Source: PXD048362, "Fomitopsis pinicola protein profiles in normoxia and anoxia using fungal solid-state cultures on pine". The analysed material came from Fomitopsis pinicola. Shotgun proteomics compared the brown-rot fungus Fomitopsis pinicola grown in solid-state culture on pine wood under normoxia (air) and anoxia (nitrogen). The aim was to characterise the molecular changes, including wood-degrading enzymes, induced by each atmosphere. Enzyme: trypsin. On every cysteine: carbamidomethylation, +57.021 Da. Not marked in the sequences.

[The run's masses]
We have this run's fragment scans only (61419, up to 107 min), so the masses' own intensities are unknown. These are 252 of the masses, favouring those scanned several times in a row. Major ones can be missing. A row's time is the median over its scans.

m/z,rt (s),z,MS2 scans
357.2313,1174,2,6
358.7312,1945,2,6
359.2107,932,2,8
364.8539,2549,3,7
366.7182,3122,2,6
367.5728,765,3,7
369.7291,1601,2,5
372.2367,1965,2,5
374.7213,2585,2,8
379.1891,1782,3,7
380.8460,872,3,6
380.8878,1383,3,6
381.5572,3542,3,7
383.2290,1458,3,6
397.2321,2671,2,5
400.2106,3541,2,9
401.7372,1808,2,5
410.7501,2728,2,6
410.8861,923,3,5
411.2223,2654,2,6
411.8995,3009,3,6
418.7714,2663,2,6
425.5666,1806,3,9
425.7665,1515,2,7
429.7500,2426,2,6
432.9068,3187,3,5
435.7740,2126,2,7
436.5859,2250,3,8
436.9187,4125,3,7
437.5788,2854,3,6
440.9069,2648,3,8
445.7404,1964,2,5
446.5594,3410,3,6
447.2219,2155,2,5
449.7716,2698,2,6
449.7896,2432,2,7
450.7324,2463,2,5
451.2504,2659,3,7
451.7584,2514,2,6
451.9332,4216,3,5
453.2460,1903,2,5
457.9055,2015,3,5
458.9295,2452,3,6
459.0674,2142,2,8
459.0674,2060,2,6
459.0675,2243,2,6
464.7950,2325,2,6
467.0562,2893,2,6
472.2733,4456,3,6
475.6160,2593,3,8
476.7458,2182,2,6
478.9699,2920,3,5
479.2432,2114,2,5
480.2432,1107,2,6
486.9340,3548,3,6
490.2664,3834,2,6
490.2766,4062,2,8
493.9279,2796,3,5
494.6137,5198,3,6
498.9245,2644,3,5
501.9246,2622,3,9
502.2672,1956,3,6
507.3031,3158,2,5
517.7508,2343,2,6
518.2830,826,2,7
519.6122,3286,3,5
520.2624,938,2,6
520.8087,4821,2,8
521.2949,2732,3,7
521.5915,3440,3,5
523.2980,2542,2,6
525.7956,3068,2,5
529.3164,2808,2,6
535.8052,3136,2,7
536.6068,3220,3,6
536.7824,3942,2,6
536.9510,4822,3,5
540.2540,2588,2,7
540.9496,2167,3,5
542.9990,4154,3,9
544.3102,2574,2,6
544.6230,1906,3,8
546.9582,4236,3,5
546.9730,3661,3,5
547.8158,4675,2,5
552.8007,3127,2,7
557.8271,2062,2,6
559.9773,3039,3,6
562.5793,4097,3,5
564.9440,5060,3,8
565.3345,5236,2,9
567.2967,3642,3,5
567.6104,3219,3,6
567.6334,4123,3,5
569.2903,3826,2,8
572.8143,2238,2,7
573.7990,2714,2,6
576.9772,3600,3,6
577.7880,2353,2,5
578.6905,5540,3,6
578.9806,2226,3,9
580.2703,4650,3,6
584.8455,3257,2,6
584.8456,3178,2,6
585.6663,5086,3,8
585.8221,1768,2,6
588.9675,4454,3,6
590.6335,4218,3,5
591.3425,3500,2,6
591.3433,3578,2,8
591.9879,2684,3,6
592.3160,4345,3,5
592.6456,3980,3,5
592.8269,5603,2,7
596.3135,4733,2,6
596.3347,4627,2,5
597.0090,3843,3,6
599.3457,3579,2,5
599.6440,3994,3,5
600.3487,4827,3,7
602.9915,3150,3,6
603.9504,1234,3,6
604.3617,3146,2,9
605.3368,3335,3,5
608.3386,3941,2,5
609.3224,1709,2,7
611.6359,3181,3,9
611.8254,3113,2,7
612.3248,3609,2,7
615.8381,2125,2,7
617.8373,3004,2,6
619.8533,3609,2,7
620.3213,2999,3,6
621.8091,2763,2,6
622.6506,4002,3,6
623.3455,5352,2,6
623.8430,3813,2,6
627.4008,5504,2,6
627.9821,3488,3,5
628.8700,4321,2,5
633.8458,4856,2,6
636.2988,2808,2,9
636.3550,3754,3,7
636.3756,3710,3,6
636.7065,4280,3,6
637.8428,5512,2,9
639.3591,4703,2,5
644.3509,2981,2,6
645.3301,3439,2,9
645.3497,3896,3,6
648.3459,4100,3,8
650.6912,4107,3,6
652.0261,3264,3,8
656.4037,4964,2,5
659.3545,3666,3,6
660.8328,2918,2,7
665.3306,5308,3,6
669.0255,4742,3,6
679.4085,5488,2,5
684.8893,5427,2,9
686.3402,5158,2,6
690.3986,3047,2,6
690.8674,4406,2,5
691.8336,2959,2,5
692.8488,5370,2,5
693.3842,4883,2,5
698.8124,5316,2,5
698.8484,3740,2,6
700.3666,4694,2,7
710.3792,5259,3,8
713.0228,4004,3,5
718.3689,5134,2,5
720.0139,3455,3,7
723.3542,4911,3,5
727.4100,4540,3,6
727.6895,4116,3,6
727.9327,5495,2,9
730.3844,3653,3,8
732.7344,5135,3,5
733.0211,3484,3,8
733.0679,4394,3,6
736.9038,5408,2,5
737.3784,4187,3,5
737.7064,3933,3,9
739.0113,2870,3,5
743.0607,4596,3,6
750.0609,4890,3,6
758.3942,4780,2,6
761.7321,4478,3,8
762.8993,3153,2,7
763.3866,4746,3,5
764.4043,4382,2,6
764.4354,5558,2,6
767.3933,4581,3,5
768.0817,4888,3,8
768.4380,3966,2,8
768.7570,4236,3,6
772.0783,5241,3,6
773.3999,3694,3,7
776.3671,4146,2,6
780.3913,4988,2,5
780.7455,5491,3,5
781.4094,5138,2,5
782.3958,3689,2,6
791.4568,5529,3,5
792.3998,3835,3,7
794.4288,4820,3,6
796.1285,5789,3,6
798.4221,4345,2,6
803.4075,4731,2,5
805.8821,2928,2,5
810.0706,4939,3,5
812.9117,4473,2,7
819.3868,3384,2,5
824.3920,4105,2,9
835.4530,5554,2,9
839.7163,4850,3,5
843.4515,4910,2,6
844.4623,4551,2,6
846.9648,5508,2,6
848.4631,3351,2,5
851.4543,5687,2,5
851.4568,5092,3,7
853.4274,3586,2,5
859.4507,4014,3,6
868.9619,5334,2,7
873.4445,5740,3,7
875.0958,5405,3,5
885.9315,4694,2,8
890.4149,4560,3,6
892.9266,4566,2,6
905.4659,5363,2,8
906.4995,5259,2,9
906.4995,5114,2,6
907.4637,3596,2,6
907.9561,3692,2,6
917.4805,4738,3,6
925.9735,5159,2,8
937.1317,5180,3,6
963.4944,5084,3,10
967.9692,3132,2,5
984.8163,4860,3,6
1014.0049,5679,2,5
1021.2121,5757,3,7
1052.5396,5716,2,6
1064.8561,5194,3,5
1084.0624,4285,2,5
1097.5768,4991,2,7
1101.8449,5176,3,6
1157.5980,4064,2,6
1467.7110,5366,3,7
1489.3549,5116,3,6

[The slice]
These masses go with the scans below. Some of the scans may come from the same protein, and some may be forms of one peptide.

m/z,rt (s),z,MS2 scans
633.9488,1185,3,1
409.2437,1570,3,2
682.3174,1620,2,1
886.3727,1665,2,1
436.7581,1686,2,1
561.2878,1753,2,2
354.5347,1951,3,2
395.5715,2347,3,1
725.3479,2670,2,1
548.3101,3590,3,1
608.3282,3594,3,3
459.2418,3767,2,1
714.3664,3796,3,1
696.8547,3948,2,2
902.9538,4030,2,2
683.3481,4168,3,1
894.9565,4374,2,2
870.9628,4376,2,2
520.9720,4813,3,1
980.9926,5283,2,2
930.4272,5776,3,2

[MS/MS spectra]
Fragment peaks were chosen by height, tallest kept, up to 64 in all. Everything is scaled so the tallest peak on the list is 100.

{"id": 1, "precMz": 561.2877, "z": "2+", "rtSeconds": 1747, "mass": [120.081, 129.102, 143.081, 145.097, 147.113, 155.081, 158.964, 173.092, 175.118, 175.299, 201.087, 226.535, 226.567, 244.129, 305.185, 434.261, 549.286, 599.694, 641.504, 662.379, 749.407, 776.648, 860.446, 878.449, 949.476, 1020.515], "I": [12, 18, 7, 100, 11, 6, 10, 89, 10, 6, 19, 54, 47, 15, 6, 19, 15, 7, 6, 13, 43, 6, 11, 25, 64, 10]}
Likeliest peptide: TAAESLDSSLK
Certainty: 99%
Other candidates: nothing close
Matched peaks:
ion	m/z
y1-H2O	129.102
internal AA	143.081
a2	145.097
y1	147.113
b2-H2O	155.081
b2	173.092
internal AE	201.087
b3	244.129
y4	434.261
y5	549.286
y6	662.379
y7	749.407
y8-H2O	860.446
y8	878.449
y9	949.476
y10	1020.515

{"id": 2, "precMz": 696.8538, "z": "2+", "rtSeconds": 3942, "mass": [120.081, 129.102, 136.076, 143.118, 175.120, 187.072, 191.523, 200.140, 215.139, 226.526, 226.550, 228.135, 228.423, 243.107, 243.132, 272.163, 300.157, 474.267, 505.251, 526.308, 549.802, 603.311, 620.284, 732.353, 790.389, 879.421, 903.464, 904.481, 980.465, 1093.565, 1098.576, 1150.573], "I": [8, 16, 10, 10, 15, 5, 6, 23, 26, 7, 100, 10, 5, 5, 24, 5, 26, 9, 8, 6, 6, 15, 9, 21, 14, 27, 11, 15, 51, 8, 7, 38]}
Likeliest peptide: LEGLTFEEAVER
Certainty: 99%
Other candidates: nothing close
Matched peaks:
ion	m/z
Imm-F	120.081
y1	175.120
internal EG	187.072
a2	215.139
b2	243.132
a3	272.163
b3	300.157
y4	474.267
y5	603.311
y6	732.353
b7	790.389
y7	879.421
y8	980.465
y9	1093.565
y10	1150.573

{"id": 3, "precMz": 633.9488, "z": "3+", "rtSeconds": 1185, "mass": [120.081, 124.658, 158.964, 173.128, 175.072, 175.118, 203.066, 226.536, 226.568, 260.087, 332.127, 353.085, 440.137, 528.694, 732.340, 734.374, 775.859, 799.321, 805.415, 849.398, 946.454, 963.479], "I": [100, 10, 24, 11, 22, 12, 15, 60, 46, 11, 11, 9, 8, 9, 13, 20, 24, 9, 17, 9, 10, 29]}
Likeliest peptide: DSFSGDAEQGTASASEGRK
Certainty: 90%
Other candidates: nothing close
Matched peaks:
ion	m/z
Imm-F	120.081
a2	175.072
b2	203.066
internal SGD	260.087
b3-H2O	332.127
y15(2+)	732.340
y7	734.374
y16(2+)	775.859
y8	805.415
y17(2+)	849.398
y10-NH3	946.454
y10	963.479

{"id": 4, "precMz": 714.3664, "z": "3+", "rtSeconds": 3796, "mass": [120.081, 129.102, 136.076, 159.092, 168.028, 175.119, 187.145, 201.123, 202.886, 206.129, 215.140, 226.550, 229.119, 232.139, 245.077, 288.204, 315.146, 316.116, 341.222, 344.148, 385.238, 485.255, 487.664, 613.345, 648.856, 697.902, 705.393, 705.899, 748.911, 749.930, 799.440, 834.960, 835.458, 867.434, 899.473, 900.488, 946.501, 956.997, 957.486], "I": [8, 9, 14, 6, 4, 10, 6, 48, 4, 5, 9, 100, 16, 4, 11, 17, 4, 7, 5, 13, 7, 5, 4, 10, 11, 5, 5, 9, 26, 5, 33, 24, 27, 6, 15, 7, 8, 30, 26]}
Likeliest peptide: DLDEATSLAAAQADRPVEIR
Certainty: 99%
Other candidates: nothing close
Matched peaks:
ion	m/z
y1	175.119
a2	201.123
b2	229.119
internal DE	245.077
y2	288.204
internal DEA	316.116
b3	344.148
y6(2+)	385.238
y11(2+)	613.345
y12(2+)	648.856
y13(2+)	705.393
y13(2+) 13C	705.899
y14(2+)	748.911
y15(2+)	799.440
y16(2+)	834.960
y16(2+) 13C	835.458
y17(2+)	899.473
y18(2+)	956.997

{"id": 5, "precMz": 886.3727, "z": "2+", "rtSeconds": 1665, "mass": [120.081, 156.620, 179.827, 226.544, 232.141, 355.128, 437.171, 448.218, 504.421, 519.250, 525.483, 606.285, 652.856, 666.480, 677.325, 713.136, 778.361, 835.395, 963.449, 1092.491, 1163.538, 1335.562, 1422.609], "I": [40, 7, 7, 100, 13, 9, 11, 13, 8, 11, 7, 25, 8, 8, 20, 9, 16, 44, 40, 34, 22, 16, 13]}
Compared with scan 3, this peptide measures about 128.09 Da lighter. Shifted by that mass: scan 3's y7 to 606.285 (y6 here), y8 to 677.325 (y7 here), y10 to 835.395 (y9 here).
Likeliest peptide: DSFSGDAEQGTASASEGR
Certainty: 99%
Other candidates: nothing close
Matched peaks:
ion	m/z
Imm-F	120.081
y2	232.141
b4	437.171
y4	448.218
y5	519.250
y6	606.285
y7	677.325
y8	778.361
y9	835.395
y10	963.449
y11	1092.491
y12	1163.538
y14	1335.562
y15	1422.609

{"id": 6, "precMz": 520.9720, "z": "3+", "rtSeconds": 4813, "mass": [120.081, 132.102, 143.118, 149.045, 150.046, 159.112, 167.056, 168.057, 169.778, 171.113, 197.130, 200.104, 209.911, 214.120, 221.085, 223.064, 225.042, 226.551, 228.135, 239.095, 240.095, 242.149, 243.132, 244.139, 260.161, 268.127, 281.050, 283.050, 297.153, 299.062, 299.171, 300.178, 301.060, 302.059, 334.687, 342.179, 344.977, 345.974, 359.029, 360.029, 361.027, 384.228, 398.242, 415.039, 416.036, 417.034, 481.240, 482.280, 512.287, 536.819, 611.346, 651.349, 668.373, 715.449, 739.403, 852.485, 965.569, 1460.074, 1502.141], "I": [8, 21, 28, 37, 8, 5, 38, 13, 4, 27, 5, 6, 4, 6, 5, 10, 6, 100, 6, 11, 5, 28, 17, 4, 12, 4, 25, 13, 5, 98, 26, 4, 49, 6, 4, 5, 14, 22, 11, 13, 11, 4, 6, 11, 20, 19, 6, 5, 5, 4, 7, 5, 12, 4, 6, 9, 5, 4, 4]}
Likeliest peptide: VSPAQIILAWHVAR
Certainty: 90%
Other candidates: nothing close
Matched peaks:
ion	m/z
a2	159.112
y5(2+)	334.687
y4	482.280
y5-NH3	651.349
y5	668.373
y6	739.403
y7	852.485
y8	965.569

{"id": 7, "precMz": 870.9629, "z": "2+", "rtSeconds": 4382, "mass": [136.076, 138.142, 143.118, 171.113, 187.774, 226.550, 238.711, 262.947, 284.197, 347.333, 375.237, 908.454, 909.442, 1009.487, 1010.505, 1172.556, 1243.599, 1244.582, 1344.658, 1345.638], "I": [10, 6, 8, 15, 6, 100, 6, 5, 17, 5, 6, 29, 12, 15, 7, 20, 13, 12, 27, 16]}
Likeliest peptide: GILITAYTPTGYDTVR
Certainty: 99%
Other candidates: nothing close
Matched peaks:
ion	m/z
Imm-Y	136.076
a2	143.118
b2	171.113
b3	284.197
y3	375.237
y8	908.454
y9	1009.487
y10	1172.556
y11	1243.599
y12	1344.658

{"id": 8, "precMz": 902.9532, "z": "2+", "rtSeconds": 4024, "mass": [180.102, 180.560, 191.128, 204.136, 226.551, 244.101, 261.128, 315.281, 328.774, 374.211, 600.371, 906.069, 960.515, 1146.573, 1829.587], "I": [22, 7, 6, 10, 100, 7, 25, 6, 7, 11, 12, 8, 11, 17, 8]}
Likeliest peptide: LM(+15.99)LADVDAGSDTPSLVGK
Certainty: 90%
Other candidates: nothing close
Matched peaks:
ion	m/z
y2	204.136
b2	261.128
b3	374.211
y6	600.371
y10	960.515
y12	1146.573

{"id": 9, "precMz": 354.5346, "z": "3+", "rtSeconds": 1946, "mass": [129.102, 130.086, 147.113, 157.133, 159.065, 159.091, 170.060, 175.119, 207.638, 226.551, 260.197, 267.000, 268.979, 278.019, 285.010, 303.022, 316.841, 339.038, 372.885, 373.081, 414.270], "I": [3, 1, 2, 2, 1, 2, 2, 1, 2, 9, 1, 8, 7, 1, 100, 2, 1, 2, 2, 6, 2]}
Likeliest peptide: LPWNHPGLK
Certainty: 90%
Other candidates: nothing close
Matched peaks:
ion	m/z
y1-H2O	129.102
y1-NH3	130.086
y1	147.113
Imm-W	159.091
y4(2+)	207.638
y2	260.197
y8(3+)	316.841
y4	414.270

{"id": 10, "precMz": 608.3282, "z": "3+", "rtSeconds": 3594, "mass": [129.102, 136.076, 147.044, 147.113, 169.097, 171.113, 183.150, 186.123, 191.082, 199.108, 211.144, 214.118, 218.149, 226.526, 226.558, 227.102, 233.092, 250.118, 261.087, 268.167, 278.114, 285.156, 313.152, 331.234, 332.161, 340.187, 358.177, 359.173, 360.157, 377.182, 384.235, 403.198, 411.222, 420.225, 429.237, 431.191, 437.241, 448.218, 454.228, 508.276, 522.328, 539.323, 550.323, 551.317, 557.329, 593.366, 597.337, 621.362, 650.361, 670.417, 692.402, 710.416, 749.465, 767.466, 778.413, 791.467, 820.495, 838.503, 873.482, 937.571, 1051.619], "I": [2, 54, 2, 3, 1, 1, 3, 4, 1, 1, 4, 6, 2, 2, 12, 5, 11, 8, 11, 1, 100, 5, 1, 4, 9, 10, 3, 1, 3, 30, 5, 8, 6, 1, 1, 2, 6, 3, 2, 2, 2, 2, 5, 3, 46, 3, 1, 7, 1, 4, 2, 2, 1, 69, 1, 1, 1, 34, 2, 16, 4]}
Likeliest peptide: ATPPTGTPVQYIAHELK
Certainty: 90%
Other candidates: nothing close
Matched peaks:
ion	m/z
y1-H2O	129.102
Imm-Y	136.076
y1	147.113
y7(2+)	437.241
y5	597.337
y6-H2O	692.402
y6	710.416
y7	873.482
Likely also present: YNVAPLPELAK (2+), giving y2 218.149, b2 278.114, y3 331.234, b3 377.182, b4 448.218, y5 557.329, y6 670.417, y7 767.466, y8 838.503, y9 937.571, y10 1051.619

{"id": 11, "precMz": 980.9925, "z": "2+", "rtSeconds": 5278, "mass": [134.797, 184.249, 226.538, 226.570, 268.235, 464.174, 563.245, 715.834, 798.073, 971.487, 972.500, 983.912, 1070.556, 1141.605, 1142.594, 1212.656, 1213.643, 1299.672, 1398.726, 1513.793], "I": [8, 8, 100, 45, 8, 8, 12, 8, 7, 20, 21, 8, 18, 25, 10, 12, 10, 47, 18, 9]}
Likeliest peptide: VGSGFDVSAAVFGSQLYTR
Certainty: 90%
Other candidates: nothing close
Matched peaks:
ion	m/z
b6	563.245
y8	971.487
y9	1070.556
y10	1141.605
y11	1212.656
y12	1299.672
y13	1398.726
y14	1513.793

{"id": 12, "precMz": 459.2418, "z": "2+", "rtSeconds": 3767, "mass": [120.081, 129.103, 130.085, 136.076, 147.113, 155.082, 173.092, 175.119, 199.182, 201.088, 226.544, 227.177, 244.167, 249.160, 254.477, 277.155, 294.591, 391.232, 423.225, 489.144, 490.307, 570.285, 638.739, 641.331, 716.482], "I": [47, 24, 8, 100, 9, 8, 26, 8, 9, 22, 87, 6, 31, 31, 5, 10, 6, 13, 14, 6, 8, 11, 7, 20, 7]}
Likeliest peptide: YLAFFEK
Certainty: 95%
Other candidates: nothing close
Matched peaks:
ion	m/z
Imm-F	120.081
y1-H2O	129.103
y1-NH3	130.085
Imm-Y	136.076
y1	147.113
a2	249.160
b2	277.155
y3	423.225
y5	641.331

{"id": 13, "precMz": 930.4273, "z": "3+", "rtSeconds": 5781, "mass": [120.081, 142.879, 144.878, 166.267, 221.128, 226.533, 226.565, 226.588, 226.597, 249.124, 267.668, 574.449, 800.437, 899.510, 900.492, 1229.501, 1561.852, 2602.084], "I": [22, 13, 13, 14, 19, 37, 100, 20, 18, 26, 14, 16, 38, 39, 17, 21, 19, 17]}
Likeliest peptide: no reliable match

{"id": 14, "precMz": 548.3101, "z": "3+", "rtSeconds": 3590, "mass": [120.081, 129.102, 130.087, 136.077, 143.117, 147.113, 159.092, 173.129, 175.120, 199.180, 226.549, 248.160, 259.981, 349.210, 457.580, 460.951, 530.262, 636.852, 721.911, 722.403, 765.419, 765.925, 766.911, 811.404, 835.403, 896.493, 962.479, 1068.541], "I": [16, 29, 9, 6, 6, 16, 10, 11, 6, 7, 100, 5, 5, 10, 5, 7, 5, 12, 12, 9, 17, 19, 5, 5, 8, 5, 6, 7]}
Likeliest peptide: LSGIPREEIWITTK
Certainty: 90%
Other candidates: nothing close
Matched peaks:
ion	m/z
y1-H2O	129.102
y1-NH3	130.087
y1	147.113
Imm-W	159.092
a2	173.129
y2	248.160
y3	349.210
y10(2+)	636.852
y12(2+)	721.911
y13(2+)	765.419
y13(2+) 13C	765.925

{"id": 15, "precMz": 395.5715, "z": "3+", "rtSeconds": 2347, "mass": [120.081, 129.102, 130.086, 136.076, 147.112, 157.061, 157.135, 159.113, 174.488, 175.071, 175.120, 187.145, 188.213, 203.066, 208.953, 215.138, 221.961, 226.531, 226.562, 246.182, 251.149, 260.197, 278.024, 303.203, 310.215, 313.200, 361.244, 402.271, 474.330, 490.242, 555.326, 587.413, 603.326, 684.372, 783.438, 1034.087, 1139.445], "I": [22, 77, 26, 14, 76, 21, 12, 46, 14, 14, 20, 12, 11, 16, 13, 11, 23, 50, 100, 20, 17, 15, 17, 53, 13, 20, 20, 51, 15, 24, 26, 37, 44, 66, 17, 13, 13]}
Likeliest peptide: GVRLEEVVGVK
Certainty: 99%
Other candidates: nothing close
Matched peaks:
ion	m/z
a2	129.102
y1-NH3	130.086
y1	147.112
y2	246.182
y3	303.203
b3	313.200
y4	402.271
b5	555.326
b6	684.372
b7	783.438

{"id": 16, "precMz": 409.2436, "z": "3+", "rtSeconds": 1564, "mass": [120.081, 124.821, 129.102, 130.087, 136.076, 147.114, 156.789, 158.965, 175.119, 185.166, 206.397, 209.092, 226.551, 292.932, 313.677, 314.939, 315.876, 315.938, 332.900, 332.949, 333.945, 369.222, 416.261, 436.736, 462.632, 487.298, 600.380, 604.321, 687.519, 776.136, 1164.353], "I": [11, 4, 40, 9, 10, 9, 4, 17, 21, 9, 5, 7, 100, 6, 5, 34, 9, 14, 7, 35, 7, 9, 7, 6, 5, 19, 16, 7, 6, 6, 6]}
Likeliest peptide: NKFVHLALQR
Certainty: 98%
Other candidates: nothing close
Matched peaks:
ion	m/z
Imm-F	120.081
y1	175.119
b5(2+)	313.677
y6(2+)	369.222
y3	416.261
y4	487.298
y5	600.380

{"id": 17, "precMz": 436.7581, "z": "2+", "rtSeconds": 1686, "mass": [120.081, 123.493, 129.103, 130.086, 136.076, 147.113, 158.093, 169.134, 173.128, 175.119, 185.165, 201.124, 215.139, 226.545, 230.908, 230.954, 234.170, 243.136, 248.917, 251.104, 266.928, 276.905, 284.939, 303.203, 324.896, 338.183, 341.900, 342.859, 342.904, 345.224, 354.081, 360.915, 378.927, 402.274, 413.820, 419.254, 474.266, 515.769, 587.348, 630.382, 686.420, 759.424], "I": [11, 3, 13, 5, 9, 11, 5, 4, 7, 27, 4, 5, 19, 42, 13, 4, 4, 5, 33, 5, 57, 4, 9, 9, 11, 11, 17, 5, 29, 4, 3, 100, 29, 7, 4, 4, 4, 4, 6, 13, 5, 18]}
Compared with scan 15, the neutral mass is about 312.19 Da lighter. Shared peaks include scan 15's y1, y3 and y4. Shifted by that mass: that scan's b5 to 243.136 (b2 here).
Likeliest peptide: LEEVVGVK
Certainty: 90%
Other candidates: nothing close
Matched peaks:
ion	m/z
y1-H2O	129.103
y1-NH3	130.086
y1	147.113
a2	215.139
b2	243.136
y3	303.203
y4	402.274
y6	630.382
y7	759.424

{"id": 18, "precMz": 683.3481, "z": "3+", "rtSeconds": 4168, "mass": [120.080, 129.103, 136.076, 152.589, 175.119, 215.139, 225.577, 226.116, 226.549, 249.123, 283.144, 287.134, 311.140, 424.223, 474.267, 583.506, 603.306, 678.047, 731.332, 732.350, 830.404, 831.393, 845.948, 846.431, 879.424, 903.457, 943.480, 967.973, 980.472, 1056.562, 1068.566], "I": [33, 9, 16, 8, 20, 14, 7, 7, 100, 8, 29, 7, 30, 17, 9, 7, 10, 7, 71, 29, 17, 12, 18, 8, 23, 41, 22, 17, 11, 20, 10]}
Compared with scan 2, this peptide measures about 655.33 Da heavier. Shared peaks include that scan's y1, y4, y5, y6, y7 and y8.
Likeliest peptide: IEDAARLEGLTFEEAVER
Certainty: 99%
Other candidates: nothing close
Matched peaks:
ion	m/z
Imm-F	120.080
y1	175.119
a2	215.139
y2-NH3	287.134
y4	474.267
y5	603.306
y6	732.350
y15(2+)	845.948
y7	879.424
y16(2+)	903.457
y17(2+)	967.973
y8	980.472
b10	1068.566
Likely also present: FYILVPDNETR (2+), giving b2 311.140, b3 424.223, y6 731.332, y7 830.404, y8 943.480, y9 1056.562

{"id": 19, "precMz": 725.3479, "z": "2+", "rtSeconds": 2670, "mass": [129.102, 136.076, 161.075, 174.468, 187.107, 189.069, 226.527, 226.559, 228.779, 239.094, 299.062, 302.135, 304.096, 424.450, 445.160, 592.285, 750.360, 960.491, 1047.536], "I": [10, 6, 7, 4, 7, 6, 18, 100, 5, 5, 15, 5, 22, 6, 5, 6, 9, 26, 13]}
Likeliest peptide: GMDVSPLSASESAAK
Certainty: 90%
Other candidates: nothing close
Matched peaks:
ion	m/z
y1-H2O	129.102
a2	161.075
b2	189.069
internal DVS	302.135
b3	304.096
y6	592.285
y8	750.360
y10	960.491
y11	1047.536

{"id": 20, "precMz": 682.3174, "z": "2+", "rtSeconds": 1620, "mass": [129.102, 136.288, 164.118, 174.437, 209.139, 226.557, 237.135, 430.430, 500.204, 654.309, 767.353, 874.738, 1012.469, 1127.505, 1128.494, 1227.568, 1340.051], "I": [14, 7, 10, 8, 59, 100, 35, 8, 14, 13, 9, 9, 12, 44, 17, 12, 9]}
Likeliest peptide: HVDTAWGYGTEK
Certainty: 90%
Other candidates: nothing close
Matched peaks:
ion	m/z
y1-H2O	129.102
a2	209.139
b2	237.135
y6	654.309
b7	767.353
y9	1012.469
y10	1127.505

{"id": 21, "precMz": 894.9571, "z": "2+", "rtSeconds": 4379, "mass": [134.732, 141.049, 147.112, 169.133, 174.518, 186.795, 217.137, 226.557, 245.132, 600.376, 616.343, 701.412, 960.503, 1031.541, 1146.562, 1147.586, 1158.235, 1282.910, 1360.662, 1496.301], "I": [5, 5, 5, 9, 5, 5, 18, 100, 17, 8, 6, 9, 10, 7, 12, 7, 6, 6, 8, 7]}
Relative to scan 8, this peptide measures about 15.99 Da lighter. The peaks in common include that scan's y6, y10 and y12. Moved by the same mass: that scan's b2 to 245.132.
Likeliest peptide: LMLADVDAGSDTPSLVGK
Certainty: 90%
Other candidates: nothing close
Matched peaks:
ion	m/z
y1	147.112
a2	217.137
b2	245.132
y6	600.376
y7	701.412
y10	960.503
y11	1031.541
y12	1146.562
y14	1360.662

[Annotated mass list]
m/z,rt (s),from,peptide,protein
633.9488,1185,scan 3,DSFSGDAEQGTASASEGRK,phosphomevalonate kinase (S8DT25)
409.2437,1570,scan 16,NKFVHLALQR,phosphomevalonate kinase (S8DT25)
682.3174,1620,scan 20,HVDTAWGYGTEK,NADP-dependent oxidoreductase domain-containing protein (S8EHC8)
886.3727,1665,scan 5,DSFSGDAEQGTASASEGR,phosphomevalonate kinase (S8DT25)
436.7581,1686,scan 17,LEEVVGVK,phosphomevalonate kinase (S8DT25)
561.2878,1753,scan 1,TAAESLDSSLK,NADP-dependent oxidoreductase domain-containing protein (S8EHC8)
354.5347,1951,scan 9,LPWNHPGLK,NADP-dependent oxidoreductase domain-containing protein (S8EHC8)
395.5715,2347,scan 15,GVRLEEVVGVK,phosphomevalonate kinase (S8DT25)
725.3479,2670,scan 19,GMDVSPLSASESAAK,phosphomevalonate kinase (S8DT25)
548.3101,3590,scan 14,LSGIPREEIWITTK,NADP-dependent oxidoreductase domain-containing protein (S8EHC8)
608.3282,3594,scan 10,ATPPTGTPVQYIAHELK,Mitochondrial carrier (S8DRS3)
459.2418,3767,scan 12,YLAFFEK,GST N-terminal domain-containing protein (S8EEE3)
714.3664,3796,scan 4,DLDEATSLAAAQADRPVEIR,phosphomevalonate kinase (S8DT25)
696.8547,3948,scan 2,LEGLTFEEAVER,MFS general substrate transporter (A0A165QMX7)
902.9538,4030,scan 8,LM(+15.99)LADVDAGSDTPSLVGK,phosphomevalonate kinase (S8DT25)
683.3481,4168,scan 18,IEDAARLEGLTFEEAVER,MFS general substrate transporter (A0A165QMX7)
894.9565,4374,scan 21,LMLADVDAGSDTPSLVGK,phosphomevalonate kinase (S8DT25)
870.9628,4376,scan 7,GILITAYTPTGYDTVR,NADP-dependent oxidoreductase domain-containing protein (S8EHC8)
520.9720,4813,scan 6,VSPAQIILAWHVAR,NADP-dependent oxidoreductase domain-containing protein (S8EHC8)
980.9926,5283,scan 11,VGSGFDVSAAVFGSQLYTR,phosphomevalonate kinase (S8DT25)
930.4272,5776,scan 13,unassigned,-

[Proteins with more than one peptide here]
- Scans 1, 6, 7, 9, 14 and 20: 6 peptides of NADP-dependent oxidoreductase domain-containing protein (FOMPIDRAFT_86917, S8EHC8, Fomitopsis schrenkii). These scans cover residues 47-58, 66-99, 203-218 and 232-245 of its 305 residues.
- Scans 2 and 18: 2 peptides of MFS general substrate transporter (DAEQUDRAFT_690495, A0A165QMX7, Daedalea quercina). These scans cover residues 492-509 of its 517 residues.
- Scans 3, 4, 5, 8, 11, 15, 16, 17, 19 and 21: 9 peptides of phosphomevalonate kinase (FOMPIDRAFT_62407, S8DT25, Fomitopsis schrenkii). These scans cover residues 44-63, 100-109, 205-223, 240-258, 307-324 and 494-519 of its 529 residues.